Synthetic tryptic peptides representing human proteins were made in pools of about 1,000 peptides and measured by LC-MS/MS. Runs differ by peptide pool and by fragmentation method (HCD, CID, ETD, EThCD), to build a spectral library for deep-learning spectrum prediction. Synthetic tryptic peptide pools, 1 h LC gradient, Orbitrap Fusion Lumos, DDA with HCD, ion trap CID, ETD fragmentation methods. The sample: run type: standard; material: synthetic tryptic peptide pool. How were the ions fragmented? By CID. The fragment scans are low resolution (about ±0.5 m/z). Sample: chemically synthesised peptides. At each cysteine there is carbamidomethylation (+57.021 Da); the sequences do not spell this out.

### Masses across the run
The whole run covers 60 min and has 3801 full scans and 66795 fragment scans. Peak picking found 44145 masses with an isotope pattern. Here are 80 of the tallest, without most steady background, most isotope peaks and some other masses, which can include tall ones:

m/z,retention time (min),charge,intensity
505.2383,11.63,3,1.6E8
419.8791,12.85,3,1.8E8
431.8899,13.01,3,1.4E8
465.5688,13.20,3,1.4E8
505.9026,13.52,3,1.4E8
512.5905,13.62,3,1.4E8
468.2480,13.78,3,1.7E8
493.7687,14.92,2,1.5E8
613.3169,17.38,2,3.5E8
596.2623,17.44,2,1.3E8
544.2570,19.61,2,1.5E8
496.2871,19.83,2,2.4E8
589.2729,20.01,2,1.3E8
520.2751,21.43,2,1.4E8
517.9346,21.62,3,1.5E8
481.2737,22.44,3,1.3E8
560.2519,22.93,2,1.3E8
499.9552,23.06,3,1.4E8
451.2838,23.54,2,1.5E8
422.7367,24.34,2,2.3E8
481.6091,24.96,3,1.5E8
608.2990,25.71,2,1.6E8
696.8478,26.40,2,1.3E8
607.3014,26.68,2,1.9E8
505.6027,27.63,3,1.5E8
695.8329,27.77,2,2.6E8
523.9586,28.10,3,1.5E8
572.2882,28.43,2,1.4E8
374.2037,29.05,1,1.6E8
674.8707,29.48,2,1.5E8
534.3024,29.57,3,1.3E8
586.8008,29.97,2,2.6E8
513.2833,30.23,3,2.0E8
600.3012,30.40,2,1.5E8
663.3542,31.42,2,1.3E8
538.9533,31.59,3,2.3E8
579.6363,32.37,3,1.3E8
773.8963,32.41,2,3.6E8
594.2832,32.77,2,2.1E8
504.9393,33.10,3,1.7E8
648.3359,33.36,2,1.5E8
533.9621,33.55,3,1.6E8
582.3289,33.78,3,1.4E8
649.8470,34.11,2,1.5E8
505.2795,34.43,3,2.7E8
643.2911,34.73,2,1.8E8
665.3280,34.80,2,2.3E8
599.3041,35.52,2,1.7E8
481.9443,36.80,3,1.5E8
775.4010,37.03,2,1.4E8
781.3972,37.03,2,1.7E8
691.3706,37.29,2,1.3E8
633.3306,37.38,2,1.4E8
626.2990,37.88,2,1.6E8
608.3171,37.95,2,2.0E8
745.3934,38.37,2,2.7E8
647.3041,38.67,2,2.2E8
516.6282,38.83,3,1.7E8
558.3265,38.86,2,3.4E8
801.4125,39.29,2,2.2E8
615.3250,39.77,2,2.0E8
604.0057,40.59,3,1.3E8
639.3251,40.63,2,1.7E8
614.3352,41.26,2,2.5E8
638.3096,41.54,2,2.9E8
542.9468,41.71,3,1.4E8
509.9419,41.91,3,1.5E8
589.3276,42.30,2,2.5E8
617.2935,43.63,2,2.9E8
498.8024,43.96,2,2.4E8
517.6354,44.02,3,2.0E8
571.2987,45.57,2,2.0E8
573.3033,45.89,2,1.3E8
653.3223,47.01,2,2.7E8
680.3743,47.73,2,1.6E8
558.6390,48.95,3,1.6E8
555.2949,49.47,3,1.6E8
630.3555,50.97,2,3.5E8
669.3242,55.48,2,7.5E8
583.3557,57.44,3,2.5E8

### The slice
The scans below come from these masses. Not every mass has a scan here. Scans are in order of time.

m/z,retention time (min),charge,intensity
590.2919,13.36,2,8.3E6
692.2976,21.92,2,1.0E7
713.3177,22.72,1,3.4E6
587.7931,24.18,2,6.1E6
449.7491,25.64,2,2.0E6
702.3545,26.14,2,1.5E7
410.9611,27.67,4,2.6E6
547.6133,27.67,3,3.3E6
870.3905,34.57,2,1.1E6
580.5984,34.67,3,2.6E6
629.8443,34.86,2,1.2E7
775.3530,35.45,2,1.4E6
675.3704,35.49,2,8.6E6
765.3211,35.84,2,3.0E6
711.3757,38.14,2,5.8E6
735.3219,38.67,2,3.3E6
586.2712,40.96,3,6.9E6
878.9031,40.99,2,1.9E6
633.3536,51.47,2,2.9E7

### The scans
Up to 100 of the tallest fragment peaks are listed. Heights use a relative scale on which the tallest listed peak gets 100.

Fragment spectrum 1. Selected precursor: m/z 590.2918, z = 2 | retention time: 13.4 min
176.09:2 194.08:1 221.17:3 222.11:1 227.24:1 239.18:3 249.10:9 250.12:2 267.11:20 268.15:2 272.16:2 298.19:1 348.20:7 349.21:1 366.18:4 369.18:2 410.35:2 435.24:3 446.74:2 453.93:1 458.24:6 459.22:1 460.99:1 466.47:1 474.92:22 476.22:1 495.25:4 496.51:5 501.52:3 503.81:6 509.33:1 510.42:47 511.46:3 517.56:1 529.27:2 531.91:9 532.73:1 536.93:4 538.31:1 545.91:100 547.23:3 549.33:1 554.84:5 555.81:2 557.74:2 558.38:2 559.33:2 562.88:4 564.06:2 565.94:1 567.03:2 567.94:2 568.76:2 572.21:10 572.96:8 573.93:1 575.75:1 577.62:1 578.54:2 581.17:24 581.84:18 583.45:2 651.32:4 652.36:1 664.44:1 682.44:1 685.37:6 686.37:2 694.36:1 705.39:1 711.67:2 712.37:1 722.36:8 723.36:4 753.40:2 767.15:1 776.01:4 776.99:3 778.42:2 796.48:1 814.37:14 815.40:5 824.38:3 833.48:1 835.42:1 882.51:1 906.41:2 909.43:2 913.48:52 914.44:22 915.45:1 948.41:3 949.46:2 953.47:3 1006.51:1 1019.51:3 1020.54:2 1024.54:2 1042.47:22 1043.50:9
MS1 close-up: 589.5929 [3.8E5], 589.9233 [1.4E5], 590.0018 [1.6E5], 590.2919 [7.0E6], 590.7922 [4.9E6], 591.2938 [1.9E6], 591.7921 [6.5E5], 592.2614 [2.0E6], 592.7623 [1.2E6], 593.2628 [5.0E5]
Hits: {"HEVERAPEAAA": "confident"}
Peak annotations:
a2	239.18
b2-H2O	249.10
b2	267.11
b3-H2O	348.20
b3	366.18
y5	458.24
y5 isotope	459.22
b8^2	474.92
b4	495.25
b9^2	510.42
y6	529.27
b10^2	545.91
p-H2O^2	581.17
b5	651.32
b5 isotope	652.36
y7	685.37
y7 isotope	686.37
b6	722.36
b6 isotope	723.36
y8	814.37
y8 isotope	815.40
y9	913.48
y9 isotope	914.44
b8	948.41
b8 isotope	949.46
b9	1019.51
b9 isotope	1020.54
y10-H2O	1024.54
y10	1042.47
y10 isotope	1043.50

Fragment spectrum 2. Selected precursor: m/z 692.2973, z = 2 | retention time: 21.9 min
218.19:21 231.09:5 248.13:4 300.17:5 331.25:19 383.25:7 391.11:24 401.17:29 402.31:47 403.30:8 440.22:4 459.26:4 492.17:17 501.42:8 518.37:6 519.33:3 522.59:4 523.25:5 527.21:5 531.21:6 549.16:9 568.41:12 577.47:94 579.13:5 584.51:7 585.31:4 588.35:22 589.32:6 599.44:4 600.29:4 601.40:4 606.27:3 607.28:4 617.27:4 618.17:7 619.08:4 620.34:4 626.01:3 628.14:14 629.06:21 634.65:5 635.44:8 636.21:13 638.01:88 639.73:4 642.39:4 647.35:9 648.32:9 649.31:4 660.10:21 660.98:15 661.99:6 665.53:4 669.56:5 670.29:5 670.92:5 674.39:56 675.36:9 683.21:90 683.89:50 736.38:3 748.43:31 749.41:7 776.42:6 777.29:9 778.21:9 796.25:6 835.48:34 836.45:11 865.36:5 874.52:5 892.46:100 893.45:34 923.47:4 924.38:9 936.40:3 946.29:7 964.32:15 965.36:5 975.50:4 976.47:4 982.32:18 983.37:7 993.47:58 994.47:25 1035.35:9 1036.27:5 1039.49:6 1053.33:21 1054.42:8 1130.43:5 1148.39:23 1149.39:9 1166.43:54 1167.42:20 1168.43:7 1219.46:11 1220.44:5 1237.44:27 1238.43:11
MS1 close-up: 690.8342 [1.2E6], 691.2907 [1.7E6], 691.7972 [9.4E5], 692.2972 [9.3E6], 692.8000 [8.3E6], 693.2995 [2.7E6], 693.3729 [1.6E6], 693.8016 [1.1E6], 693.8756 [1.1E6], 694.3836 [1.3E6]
Hits: {"DDCTGSCSVALAK": "confident"}
Peak annotations:
y2	218.19
b2	231.09
y3	331.25
b3	391.11
y4	402.31
y4 isotope	403.30
b4	492.17
y5	501.42
b5-H2O	531.21
b5	549.16
y11-H2O^2	568.41
y11^2	577.47
y6	588.35
y6 isotope	589.32
b6-H2O	618.17
b6	636.21
p-H2O^2	683.21
y7	748.43
y7 isotope	749.41
b7-H2O	778.21
b7	796.25
y8	835.48
y8 isotope	836.45
y9-H2O	874.52
y9	892.46
y9 isotope	893.45
b9-H2O	964.32
b9-H2O isotope	965.36
y10-H2O	975.50
b9	982.32
b9 isotope	983.37
y10	993.47
y10 isotope	994.47
b10-H2O	1035.35
b10-H2O isotope	1036.27
b10	1053.33
b10 isotope	1054.42
b11-H2O	1148.39
b11-H2O isotope	1149.39
b11	1166.43
b11 isotope	1167.42
b12-H2O	1219.46
b12-H2O isotope	1220.44
b12	1237.44
b12 isotope	1238.43

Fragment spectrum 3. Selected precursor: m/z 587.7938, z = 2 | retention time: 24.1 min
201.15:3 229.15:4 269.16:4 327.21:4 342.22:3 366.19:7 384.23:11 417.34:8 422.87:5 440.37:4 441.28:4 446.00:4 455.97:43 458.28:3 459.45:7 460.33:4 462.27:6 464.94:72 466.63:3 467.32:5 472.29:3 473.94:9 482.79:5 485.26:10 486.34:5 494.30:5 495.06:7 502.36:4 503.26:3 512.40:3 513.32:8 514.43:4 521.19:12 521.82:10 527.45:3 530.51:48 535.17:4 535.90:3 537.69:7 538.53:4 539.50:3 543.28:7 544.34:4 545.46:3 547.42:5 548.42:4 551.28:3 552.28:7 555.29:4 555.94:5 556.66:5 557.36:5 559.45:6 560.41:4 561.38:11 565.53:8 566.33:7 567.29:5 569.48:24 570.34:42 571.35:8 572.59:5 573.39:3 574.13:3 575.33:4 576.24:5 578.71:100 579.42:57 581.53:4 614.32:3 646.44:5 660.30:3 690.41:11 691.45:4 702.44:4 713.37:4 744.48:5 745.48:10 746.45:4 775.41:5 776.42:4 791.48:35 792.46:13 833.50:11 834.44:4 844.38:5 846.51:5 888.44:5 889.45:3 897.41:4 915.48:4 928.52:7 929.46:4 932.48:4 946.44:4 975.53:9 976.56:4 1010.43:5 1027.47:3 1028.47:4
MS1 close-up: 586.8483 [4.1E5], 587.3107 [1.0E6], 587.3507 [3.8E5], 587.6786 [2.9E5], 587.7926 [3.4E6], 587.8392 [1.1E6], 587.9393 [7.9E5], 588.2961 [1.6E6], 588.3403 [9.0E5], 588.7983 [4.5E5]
Hits: {"DMHTEVTTLK": "confident"}
Peak annotations:
b2-H2O	229.15
b3-H2O	366.19
b3	384.23
y8-H2O^2	455.97
y4	462.27
y8^2	464.94
b4	485.26
y9^2	530.51
y5	561.38
p-H2O^2	578.71
b5	614.32
y6	690.41
y6 isotope	691.45
b6	713.37
y7	791.48
y7 isotope	792.46
b8-H2O	897.41
b8	915.48
y8	928.52
y8 isotope	929.46
b9	1028.47

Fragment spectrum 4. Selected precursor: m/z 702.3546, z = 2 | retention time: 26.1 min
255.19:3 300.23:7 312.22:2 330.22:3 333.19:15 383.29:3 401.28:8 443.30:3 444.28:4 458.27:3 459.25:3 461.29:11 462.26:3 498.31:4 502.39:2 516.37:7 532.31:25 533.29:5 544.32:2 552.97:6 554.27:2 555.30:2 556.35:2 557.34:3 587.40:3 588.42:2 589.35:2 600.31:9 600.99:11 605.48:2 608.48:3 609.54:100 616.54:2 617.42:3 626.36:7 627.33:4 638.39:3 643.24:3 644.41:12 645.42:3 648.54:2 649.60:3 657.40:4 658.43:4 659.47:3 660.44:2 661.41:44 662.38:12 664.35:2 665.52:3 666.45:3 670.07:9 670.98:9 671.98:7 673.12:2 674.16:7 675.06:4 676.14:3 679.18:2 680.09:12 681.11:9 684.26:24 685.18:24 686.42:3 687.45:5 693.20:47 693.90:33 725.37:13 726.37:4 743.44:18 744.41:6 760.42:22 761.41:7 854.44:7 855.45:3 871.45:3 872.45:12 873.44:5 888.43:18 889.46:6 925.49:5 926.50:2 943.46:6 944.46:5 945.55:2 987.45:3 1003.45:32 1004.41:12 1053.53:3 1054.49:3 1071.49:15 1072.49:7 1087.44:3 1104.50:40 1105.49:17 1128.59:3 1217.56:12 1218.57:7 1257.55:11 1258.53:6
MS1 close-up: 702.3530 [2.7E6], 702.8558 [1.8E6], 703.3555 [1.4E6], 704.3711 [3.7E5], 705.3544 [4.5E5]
Hits: {"SVLTDQVEAQGEK": "confident"}
Peak annotations:
b3	300.23
y3	333.19
b4-H2O	383.29
b4	401.28
y4-H2O	443.30
y4	461.29
y4 isotope	462.26
b5-H2O	498.31
b5	516.37
y5	532.31
y5 isotope	533.29
y11-H2O^2	600.31
y11^2	609.54
b6-H2O	626.36
b6	644.41
b6 isotope	645.42
y6	661.41
y6 isotope	662.38
p-H2O^2	693.20
b7-H2O	725.37
b7	743.44
b7 isotope	744.41
y7	760.42
y7 isotope	761.41
b8-H2O	854.44
y8-NH3	871.45
b8	872.45
b8 isotope	873.44
y8	888.43
y8 isotope	889.46
b9-H2O	925.49
b9	943.46
y9	1003.45
y9 isotope	1004.41
b10-H2O	1053.53
b10	1071.49
b10 isotope	1072.49
y10	1104.50
y10 isotope	1105.49
b11	1128.59
y11	1217.56
y11 isotope	1218.57
b12	1257.55
b12 isotope	1258.53

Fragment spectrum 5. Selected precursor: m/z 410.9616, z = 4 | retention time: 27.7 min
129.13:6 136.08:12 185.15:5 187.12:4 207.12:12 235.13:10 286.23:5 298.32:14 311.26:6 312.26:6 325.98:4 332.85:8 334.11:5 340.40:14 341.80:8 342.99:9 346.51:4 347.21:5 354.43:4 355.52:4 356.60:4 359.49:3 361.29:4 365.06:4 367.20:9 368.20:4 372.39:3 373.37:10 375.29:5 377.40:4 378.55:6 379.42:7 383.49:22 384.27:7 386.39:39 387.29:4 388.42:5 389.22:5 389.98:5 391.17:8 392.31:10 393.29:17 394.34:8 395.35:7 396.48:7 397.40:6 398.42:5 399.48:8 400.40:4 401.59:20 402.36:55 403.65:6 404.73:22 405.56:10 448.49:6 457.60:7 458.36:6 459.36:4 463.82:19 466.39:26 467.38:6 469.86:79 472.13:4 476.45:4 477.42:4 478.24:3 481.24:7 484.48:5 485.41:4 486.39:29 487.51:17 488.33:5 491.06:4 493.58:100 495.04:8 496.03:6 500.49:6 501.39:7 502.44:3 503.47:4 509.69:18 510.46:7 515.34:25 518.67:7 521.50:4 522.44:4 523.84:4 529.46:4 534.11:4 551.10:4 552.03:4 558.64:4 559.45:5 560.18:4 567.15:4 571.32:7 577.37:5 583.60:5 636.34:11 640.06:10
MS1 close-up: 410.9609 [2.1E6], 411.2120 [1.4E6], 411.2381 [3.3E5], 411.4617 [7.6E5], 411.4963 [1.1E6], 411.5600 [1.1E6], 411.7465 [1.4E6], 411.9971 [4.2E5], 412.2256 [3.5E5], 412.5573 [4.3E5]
Hits: {"YAKLFSCSLSTHAR": "confident"}
Peak annotations:
imm(Y)	136.08
a2	207.12
b2	235.13
y9^3	340.40
y7^2	386.39
y12^3	469.86
y13^3	493.58
y9^2	509.69
y5	571.32
y11^2	640.06

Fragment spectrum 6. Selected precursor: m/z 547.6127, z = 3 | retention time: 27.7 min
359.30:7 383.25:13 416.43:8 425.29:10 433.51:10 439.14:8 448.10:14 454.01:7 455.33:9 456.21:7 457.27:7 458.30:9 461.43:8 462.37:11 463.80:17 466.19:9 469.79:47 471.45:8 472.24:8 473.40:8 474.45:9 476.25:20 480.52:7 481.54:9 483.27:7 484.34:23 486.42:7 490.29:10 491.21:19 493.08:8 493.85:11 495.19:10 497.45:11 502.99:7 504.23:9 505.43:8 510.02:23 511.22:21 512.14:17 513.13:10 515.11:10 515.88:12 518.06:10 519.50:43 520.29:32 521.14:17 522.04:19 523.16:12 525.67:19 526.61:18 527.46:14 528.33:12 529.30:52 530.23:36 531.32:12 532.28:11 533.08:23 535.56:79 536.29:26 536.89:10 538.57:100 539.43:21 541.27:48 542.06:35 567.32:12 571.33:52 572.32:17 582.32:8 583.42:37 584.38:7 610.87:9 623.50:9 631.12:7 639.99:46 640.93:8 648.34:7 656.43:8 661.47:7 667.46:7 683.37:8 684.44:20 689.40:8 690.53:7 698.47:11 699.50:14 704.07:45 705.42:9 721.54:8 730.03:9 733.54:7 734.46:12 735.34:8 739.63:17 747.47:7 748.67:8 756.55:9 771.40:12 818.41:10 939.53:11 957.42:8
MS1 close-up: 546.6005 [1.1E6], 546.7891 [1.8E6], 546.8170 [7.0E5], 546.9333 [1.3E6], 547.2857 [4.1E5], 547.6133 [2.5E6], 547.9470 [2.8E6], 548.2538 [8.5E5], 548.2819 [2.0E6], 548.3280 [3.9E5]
Same neutral mass as scan 5, in a different charge state and at about the same time. The peaks in common include that scan's y5, y9^2, y11^2 and y12^3.
Hits: {"YAKLFSCSLSTHAR": "confident"}
Peak annotations:
y3	383.25
y12^3	469.79
b4	476.25
y4	484.34
y9^2	510.02
b9^2	535.56
y5	571.33
y5 isotope	572.32
y10^2	583.42
b5	623.50
y11^2	639.99
y6-NH3	667.46
y6	684.44
b12^2	698.47
y12^2	704.07
y13^2	739.63
y7	771.40
b8	957.42

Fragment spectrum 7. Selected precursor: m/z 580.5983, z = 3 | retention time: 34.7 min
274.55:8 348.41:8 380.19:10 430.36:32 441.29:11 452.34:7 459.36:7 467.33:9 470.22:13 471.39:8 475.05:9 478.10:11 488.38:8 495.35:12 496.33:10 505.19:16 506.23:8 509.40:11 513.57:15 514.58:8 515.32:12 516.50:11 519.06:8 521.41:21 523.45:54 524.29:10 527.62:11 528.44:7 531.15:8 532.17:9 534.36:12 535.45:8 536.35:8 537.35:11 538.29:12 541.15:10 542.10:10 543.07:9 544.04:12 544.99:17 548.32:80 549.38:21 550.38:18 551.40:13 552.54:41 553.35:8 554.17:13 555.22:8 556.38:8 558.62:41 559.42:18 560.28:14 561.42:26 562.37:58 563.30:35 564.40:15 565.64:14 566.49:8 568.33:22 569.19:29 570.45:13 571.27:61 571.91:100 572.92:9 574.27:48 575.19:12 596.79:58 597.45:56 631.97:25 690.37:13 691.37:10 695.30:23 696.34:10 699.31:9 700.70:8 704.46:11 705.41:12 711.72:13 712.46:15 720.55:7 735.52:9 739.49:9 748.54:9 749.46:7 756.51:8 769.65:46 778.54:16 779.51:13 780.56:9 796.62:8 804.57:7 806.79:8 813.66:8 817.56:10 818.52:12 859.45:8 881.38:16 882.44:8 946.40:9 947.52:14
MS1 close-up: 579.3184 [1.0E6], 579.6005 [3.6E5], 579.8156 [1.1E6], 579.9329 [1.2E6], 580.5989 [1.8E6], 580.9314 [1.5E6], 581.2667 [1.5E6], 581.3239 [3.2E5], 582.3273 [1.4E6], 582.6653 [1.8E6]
Hits: {"NRYPPACWFPSCGK": "confident"}
Peak annotations:
y5^2	274.55
y6^2	348.41
b7^2	430.36
y7^2	441.29
y8^2	521.41
b8^2	523.45
y5	548.32
y5 isotope	549.38
b9^2	596.79
y6	695.30
y6 isotope	696.34
b6	699.31
y12^2	735.52
y13-H2O^2	804.57
y13^2	813.66
b7	859.45
y7	881.38
y7 isotope	882.44

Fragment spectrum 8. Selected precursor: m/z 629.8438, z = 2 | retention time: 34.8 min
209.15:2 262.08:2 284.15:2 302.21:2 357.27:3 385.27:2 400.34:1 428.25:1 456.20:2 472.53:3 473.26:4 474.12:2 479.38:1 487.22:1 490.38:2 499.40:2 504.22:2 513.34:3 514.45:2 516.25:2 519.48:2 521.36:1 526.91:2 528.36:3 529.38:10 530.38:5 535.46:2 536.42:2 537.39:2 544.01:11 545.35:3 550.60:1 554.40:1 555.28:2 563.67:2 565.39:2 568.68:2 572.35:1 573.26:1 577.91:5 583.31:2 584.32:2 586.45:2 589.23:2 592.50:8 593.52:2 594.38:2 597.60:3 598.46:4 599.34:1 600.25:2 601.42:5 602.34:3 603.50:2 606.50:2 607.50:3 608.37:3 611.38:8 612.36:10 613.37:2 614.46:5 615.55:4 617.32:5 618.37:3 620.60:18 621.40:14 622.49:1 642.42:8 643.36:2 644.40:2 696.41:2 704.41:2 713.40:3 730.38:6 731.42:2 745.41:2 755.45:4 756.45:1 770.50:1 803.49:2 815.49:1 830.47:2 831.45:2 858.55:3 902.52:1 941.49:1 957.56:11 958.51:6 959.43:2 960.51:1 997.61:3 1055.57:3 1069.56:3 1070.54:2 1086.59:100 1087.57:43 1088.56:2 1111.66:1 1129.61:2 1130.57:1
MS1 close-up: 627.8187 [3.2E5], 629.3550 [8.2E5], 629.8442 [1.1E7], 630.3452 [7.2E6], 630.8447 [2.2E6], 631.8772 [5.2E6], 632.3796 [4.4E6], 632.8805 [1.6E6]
Hits: {"FNNQILKVEPG": "confident"}
Peak annotations:
y3-H2O	284.15
y9^2	499.40
b4	504.22
y5	529.38
y5 isotope	530.38
b9^2	544.01
b5-NH3	600.25
b5	617.32
b5 isotope	618.37
p-H2O^2	620.60
y6	642.42
y6 isotope	643.36
b6-NH3	713.40
b6	730.38
b6 isotope	731.42
y7	755.45
y7 isotope	756.45
a7	830.47
b7	858.55
b8	957.56
b8 isotope	958.51
y9	997.61
b9-NH3	1069.56
b9-NH3 isotope	1070.54
b9	1086.59
b9 isotope	1087.57

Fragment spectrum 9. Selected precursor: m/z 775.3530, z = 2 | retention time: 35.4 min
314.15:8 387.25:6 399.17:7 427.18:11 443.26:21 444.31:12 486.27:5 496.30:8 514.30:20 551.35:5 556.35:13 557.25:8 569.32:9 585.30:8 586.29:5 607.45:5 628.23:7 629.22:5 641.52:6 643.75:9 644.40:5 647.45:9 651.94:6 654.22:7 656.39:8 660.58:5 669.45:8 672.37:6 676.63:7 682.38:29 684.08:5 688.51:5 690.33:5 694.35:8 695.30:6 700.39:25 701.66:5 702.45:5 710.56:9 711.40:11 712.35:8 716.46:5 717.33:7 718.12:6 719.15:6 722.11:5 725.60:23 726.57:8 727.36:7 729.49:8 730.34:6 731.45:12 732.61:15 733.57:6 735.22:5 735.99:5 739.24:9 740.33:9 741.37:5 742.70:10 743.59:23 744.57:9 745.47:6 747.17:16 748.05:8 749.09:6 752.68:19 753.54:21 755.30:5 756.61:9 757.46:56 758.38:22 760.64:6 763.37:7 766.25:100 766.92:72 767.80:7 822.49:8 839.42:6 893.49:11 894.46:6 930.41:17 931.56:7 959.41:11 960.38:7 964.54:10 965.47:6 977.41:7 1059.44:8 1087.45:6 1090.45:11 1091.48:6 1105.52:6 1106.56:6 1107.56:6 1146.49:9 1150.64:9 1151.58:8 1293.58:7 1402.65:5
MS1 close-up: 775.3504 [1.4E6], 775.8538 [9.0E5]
Hits: {"QQFSECTLIDATH": "confident"}
Peak annotations:
b3-NH3	387.25
y4	443.26
y5	556.35
y11^2	647.45
y6	669.45
y12^2	711.40
b6-NH3	763.37
p-H2O^2	766.25
y8	930.41
y8 isotope	931.56
b8-NH3	977.41
y9	1059.44
b9-NH3	1090.45
b9-NH3 isotope	1091.48
b9	1107.56
y10	1146.49

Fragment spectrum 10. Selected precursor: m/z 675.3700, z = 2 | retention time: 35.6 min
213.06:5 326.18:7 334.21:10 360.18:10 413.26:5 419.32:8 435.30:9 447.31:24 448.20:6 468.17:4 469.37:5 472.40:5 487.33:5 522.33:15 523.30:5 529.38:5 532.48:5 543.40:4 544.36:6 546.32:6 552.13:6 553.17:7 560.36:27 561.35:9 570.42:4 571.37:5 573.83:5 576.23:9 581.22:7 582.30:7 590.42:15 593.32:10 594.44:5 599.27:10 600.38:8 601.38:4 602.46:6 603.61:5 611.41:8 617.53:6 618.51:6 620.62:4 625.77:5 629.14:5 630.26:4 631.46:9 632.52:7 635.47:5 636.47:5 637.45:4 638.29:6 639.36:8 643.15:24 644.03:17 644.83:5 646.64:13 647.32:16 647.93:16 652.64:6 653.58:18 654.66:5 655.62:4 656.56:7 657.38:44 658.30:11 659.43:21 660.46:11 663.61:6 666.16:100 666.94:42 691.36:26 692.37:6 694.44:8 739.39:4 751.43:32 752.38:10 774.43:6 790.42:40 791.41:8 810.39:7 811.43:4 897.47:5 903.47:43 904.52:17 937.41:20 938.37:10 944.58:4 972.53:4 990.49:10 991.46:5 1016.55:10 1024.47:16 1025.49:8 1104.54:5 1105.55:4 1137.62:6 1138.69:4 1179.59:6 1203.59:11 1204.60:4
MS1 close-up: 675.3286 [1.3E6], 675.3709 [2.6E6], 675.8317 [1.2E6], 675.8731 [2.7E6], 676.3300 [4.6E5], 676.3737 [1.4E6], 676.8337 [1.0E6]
Hits: {"AVYIIVDESNVK": "confident"}
Peak annotations:
b3	334.21
y3	360.18
a4	419.32
y4 or b4	447.31
b5	560.36
b5 isotope	561.35
y5	576.23
y10^2	590.42
b6	659.43
b6 isotope	660.46
p-H2O^2	666.16
y6	691.36
y6 isotope	692.37
b7	774.43
y7	790.42
y7 isotope	791.41
y8	903.47
y8 isotope	904.52
b9-H2O	972.53
b9	990.49
b9 isotope	991.46
y9	1016.55
b10	1104.54
y10	1179.59
b11	1203.59
b11 isotope	1204.60

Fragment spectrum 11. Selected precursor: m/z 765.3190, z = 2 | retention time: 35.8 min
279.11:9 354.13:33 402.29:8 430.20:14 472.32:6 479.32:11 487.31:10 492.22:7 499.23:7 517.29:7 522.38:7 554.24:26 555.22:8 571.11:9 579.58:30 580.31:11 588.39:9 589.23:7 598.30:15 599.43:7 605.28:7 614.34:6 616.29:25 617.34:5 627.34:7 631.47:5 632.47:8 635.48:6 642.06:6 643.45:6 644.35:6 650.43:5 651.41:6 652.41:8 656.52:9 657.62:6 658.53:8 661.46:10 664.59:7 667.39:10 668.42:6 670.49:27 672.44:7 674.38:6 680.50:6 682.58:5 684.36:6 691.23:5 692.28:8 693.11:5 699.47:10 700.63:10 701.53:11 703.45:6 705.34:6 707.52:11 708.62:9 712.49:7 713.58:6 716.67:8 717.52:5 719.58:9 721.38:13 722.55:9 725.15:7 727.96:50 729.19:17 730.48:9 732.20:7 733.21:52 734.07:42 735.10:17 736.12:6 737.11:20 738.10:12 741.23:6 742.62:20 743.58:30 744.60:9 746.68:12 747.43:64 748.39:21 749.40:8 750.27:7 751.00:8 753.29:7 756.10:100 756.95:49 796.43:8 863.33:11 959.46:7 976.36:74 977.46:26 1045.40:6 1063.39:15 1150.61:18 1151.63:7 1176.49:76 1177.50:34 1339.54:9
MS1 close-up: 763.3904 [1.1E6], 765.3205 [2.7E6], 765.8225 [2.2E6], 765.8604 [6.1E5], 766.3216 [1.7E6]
Hits: {"KDDMDEEISIYDG": "confident"}
Peak annotations:
y3	354.13
y5	554.24
y5 isotope	555.22
b5	605.28
y6	667.39
b11^2	670.49
b12^2	727.96
p-H2O^2	756.10
y7	796.43
b7	863.33
b8	976.36
b8 isotope	977.46
b9-H2O	1045.40
b9	1063.39
b10	1176.49
b10 isotope	1177.50
b11	1339.54

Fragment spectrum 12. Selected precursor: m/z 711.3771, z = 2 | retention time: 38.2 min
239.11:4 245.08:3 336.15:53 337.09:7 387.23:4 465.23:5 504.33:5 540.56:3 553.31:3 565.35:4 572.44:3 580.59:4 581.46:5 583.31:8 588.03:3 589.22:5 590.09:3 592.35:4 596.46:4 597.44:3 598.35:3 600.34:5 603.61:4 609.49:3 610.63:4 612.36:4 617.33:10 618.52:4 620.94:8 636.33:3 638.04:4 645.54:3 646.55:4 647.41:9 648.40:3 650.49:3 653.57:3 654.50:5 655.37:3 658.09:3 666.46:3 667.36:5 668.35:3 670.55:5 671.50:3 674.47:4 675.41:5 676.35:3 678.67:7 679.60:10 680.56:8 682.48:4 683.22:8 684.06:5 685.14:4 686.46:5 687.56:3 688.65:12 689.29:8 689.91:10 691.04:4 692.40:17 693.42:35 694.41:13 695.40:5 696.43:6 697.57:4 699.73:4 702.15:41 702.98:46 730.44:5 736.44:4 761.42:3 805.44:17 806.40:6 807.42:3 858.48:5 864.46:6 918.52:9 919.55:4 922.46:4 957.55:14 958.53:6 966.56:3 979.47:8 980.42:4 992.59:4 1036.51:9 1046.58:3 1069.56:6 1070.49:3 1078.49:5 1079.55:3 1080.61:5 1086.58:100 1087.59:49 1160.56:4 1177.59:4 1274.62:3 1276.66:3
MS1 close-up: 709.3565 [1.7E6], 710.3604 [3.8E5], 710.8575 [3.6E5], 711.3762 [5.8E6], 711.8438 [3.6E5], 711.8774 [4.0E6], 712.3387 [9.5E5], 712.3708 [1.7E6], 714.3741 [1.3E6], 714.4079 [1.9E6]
Compared with scan 8, the neutral mass is about 163.07 Da heavier. The peaks in common include scan 8's b4, b5, b6, b7, b8 and b9. Shifted by that mass: scan 8's y5 to 692.40 (y6 here), y6 to 805.44 (y7 here), y7 to 918.52 (y8 here), y9 to 1160.56 (y10 here).
Hits: {"FNNQILKVEPGY": "confident"}
Peak annotations:
y2	239.11
b2-NH3	245.08
y3	336.15
y4	465.23
b4	504.33
b10-H2O^2	583.31
a5	589.22
b5-NH3	600.34
b5	617.33
b5 isotope	618.52
b11^2	620.94
y6	692.40
p-H2O^2	702.15
b6	730.44
y7	805.44
y7 isotope	806.40
b7	858.48
y8	918.52
y8 isotope	919.55
b8	957.55
b8 isotope	958.53
y9	1046.58
b9-NH3	1069.56
b9-NH3 isotope	1070.49
b9	1086.58
b9 isotope	1087.59
y10	1160.56
y11	1274.62

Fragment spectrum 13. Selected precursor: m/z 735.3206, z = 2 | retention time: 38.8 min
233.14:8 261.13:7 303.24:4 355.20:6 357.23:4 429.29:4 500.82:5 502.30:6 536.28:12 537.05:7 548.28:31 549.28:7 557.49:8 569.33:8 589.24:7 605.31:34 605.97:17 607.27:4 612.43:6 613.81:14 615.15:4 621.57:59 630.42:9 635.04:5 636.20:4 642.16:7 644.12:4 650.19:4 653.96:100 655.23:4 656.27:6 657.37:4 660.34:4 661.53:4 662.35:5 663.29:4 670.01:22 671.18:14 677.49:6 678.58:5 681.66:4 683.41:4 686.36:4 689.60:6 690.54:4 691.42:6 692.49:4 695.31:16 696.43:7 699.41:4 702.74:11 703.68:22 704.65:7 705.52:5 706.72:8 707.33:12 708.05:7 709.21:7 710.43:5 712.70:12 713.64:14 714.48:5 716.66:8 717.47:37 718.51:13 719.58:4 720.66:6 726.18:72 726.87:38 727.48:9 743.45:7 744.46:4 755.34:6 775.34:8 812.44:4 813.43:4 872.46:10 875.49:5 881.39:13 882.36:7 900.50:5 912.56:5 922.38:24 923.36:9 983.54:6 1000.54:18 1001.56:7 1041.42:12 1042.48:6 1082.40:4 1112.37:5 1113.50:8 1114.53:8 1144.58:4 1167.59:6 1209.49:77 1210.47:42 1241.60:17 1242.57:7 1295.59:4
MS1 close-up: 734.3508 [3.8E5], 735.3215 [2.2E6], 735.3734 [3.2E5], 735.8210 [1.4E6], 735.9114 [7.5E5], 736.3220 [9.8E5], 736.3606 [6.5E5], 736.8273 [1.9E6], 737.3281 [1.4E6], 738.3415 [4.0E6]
Against scan 7, this peptide measures about 270.15 Da lighter. Shared peaks include that scan's y5, y6 and y7. Shifted by that mass: scan 7's b6 to 429.29 (b4 here), b7 to 589.24 (b5 here).
Hits: {"YPPACWFPSCGK": "confident"}
Peak annotations:
a2	233.14
b2	261.13
b4	429.29
y5	548.28
y5 isotope	549.28
b5	589.24
y10^2	605.31
y11^2	653.96
y6	695.31
y6 isotope	696.43
p-H2O^2	726.18
b6	775.34
y7	881.39
y7 isotope	882.36
b7	922.38
b7 isotope	923.36
y8	1041.42
y8 isotope	1042.48
y9	1112.37
y10	1209.49
y10 isotope	1210.47

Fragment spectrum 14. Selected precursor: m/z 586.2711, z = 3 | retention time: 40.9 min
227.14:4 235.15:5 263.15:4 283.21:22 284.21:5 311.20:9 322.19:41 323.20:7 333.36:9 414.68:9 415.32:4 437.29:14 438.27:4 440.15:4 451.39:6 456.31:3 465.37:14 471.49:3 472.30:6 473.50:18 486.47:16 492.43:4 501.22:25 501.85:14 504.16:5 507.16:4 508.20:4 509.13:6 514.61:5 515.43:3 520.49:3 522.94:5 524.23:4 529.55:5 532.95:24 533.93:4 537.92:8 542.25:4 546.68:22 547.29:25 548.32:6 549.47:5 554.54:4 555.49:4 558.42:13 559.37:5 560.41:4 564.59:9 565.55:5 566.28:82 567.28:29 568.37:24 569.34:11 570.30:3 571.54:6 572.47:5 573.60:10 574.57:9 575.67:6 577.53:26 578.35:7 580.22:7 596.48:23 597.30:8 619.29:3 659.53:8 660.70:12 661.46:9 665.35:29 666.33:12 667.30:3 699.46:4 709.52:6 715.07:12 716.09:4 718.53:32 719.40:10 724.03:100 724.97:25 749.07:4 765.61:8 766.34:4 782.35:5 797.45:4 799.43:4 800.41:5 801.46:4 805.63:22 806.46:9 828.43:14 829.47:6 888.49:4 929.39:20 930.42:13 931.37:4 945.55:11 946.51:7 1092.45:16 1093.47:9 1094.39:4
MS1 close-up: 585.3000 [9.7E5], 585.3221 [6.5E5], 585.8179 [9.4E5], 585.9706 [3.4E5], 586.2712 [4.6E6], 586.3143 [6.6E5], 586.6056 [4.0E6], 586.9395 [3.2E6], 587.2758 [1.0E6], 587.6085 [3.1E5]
Hits: {"FYERFGEYVEDFR": "confident"}
Peak annotations:
a2	283.21
b2	311.20
y2	322.19
y5^2	333.36
y6^2	414.68
y3	437.29
y3 isotope	438.27
b7^2	465.37
b8^2	546.68
y4	566.28
y4 isotope	567.28
b9^2	596.48
y10^2	659.53
b10^2	660.70
y5	665.35
y5 isotope	666.33
b11^2	718.53
y11^2	724.03
b6	800.41
y12^2	805.63
y6	828.43
y6 isotope	829.47
b7	929.39
b7 isotope	930.42
b8	1092.45
b8 isotope	1093.47

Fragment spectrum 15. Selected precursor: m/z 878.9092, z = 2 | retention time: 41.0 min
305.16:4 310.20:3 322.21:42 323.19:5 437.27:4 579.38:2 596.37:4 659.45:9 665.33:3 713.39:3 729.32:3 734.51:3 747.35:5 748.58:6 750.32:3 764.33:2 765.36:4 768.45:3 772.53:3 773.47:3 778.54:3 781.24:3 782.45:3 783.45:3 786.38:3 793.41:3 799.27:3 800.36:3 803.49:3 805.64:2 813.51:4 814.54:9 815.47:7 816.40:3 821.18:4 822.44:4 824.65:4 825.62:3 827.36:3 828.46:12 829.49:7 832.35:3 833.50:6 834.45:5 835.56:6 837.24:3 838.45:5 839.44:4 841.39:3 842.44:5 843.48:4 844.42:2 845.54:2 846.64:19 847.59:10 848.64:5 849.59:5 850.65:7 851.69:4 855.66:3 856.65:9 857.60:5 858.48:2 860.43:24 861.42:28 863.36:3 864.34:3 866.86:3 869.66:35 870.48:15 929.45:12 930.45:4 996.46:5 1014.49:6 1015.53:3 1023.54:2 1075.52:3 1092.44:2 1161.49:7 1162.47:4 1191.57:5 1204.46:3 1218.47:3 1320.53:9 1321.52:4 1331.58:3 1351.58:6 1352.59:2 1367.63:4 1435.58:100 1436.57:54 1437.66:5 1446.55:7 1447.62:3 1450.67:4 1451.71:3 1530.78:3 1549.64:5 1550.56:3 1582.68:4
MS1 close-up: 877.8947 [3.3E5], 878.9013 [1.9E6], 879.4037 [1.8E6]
The same neutral mass as scan 14, at another charge and at about the same time. Recurring here: that scan's b6, b7, b8, y2, y3, y5, y6 and y10^2.
Hits: {"FYERFGEYVEDFR": "fairly confident"}
Peak annotations:
y2-NH3	305.16
y2	322.21
y3	437.27
b4	596.37
y10^2	659.45
y5	665.33
b6-H2O	782.45
b6	800.36
y6	828.46
y6 isotope	829.49
p-H2O^2	869.66
b7	929.45
b7 isotope	930.45
y8-H2O	996.46
y8	1014.49
y8 isotope	1015.53
b8-NH3	1075.52
b8	1092.44
y9	1161.49
y9 isotope	1162.47
b9	1191.57
b10	1320.53
b10 isotope	1321.52
b11	1435.58
b11 isotope	1436.57
b12	1582.68

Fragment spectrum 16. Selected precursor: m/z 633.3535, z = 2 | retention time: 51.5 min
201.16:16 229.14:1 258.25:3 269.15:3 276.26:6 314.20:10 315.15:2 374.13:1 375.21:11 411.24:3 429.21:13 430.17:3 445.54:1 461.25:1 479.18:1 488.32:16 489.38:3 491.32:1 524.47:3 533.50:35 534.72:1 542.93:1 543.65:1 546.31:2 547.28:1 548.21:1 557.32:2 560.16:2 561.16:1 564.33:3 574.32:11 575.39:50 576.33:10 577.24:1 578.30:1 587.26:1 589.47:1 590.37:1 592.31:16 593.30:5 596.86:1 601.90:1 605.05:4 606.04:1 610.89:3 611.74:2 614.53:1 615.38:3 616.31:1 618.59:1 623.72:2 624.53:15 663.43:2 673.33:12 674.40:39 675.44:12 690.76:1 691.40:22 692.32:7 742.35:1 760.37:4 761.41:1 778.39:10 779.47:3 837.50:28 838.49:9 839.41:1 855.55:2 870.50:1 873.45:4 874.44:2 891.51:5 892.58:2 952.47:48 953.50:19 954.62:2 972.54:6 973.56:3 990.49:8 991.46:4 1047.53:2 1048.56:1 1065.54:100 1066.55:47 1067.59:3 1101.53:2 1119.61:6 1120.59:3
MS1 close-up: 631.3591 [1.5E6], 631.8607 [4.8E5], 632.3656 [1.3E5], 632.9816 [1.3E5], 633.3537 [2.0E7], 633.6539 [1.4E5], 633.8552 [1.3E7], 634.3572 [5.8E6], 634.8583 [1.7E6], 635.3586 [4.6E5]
Hits: unknown

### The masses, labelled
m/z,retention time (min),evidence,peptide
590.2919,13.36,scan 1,HEVERAPEAAA
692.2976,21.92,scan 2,DDCTGSCSVALAK
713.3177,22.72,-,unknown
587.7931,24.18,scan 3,DMHTEVTTLK
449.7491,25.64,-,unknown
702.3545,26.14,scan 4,SVLTDQVEAQGEK
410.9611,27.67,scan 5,YAKLFSCSLSTHAR
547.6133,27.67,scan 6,YAKLFSCSLSTHAR
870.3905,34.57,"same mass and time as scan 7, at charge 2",NRYPPACWFPSCGK
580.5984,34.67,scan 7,NRYPPACWFPSCGK
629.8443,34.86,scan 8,FNNQILKVEPG
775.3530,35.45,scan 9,QQFSECTLIDATH
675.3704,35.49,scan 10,AVYIIVDESNVK
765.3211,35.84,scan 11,KDDMDEEISIYDG
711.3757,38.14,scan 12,FNNQILKVEPGY
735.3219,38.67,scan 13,YPPACWFPSCGK
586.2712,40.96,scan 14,FYERFGEYVEDFR
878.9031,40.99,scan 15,FYERFGEYVEDFR
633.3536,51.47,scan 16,unknown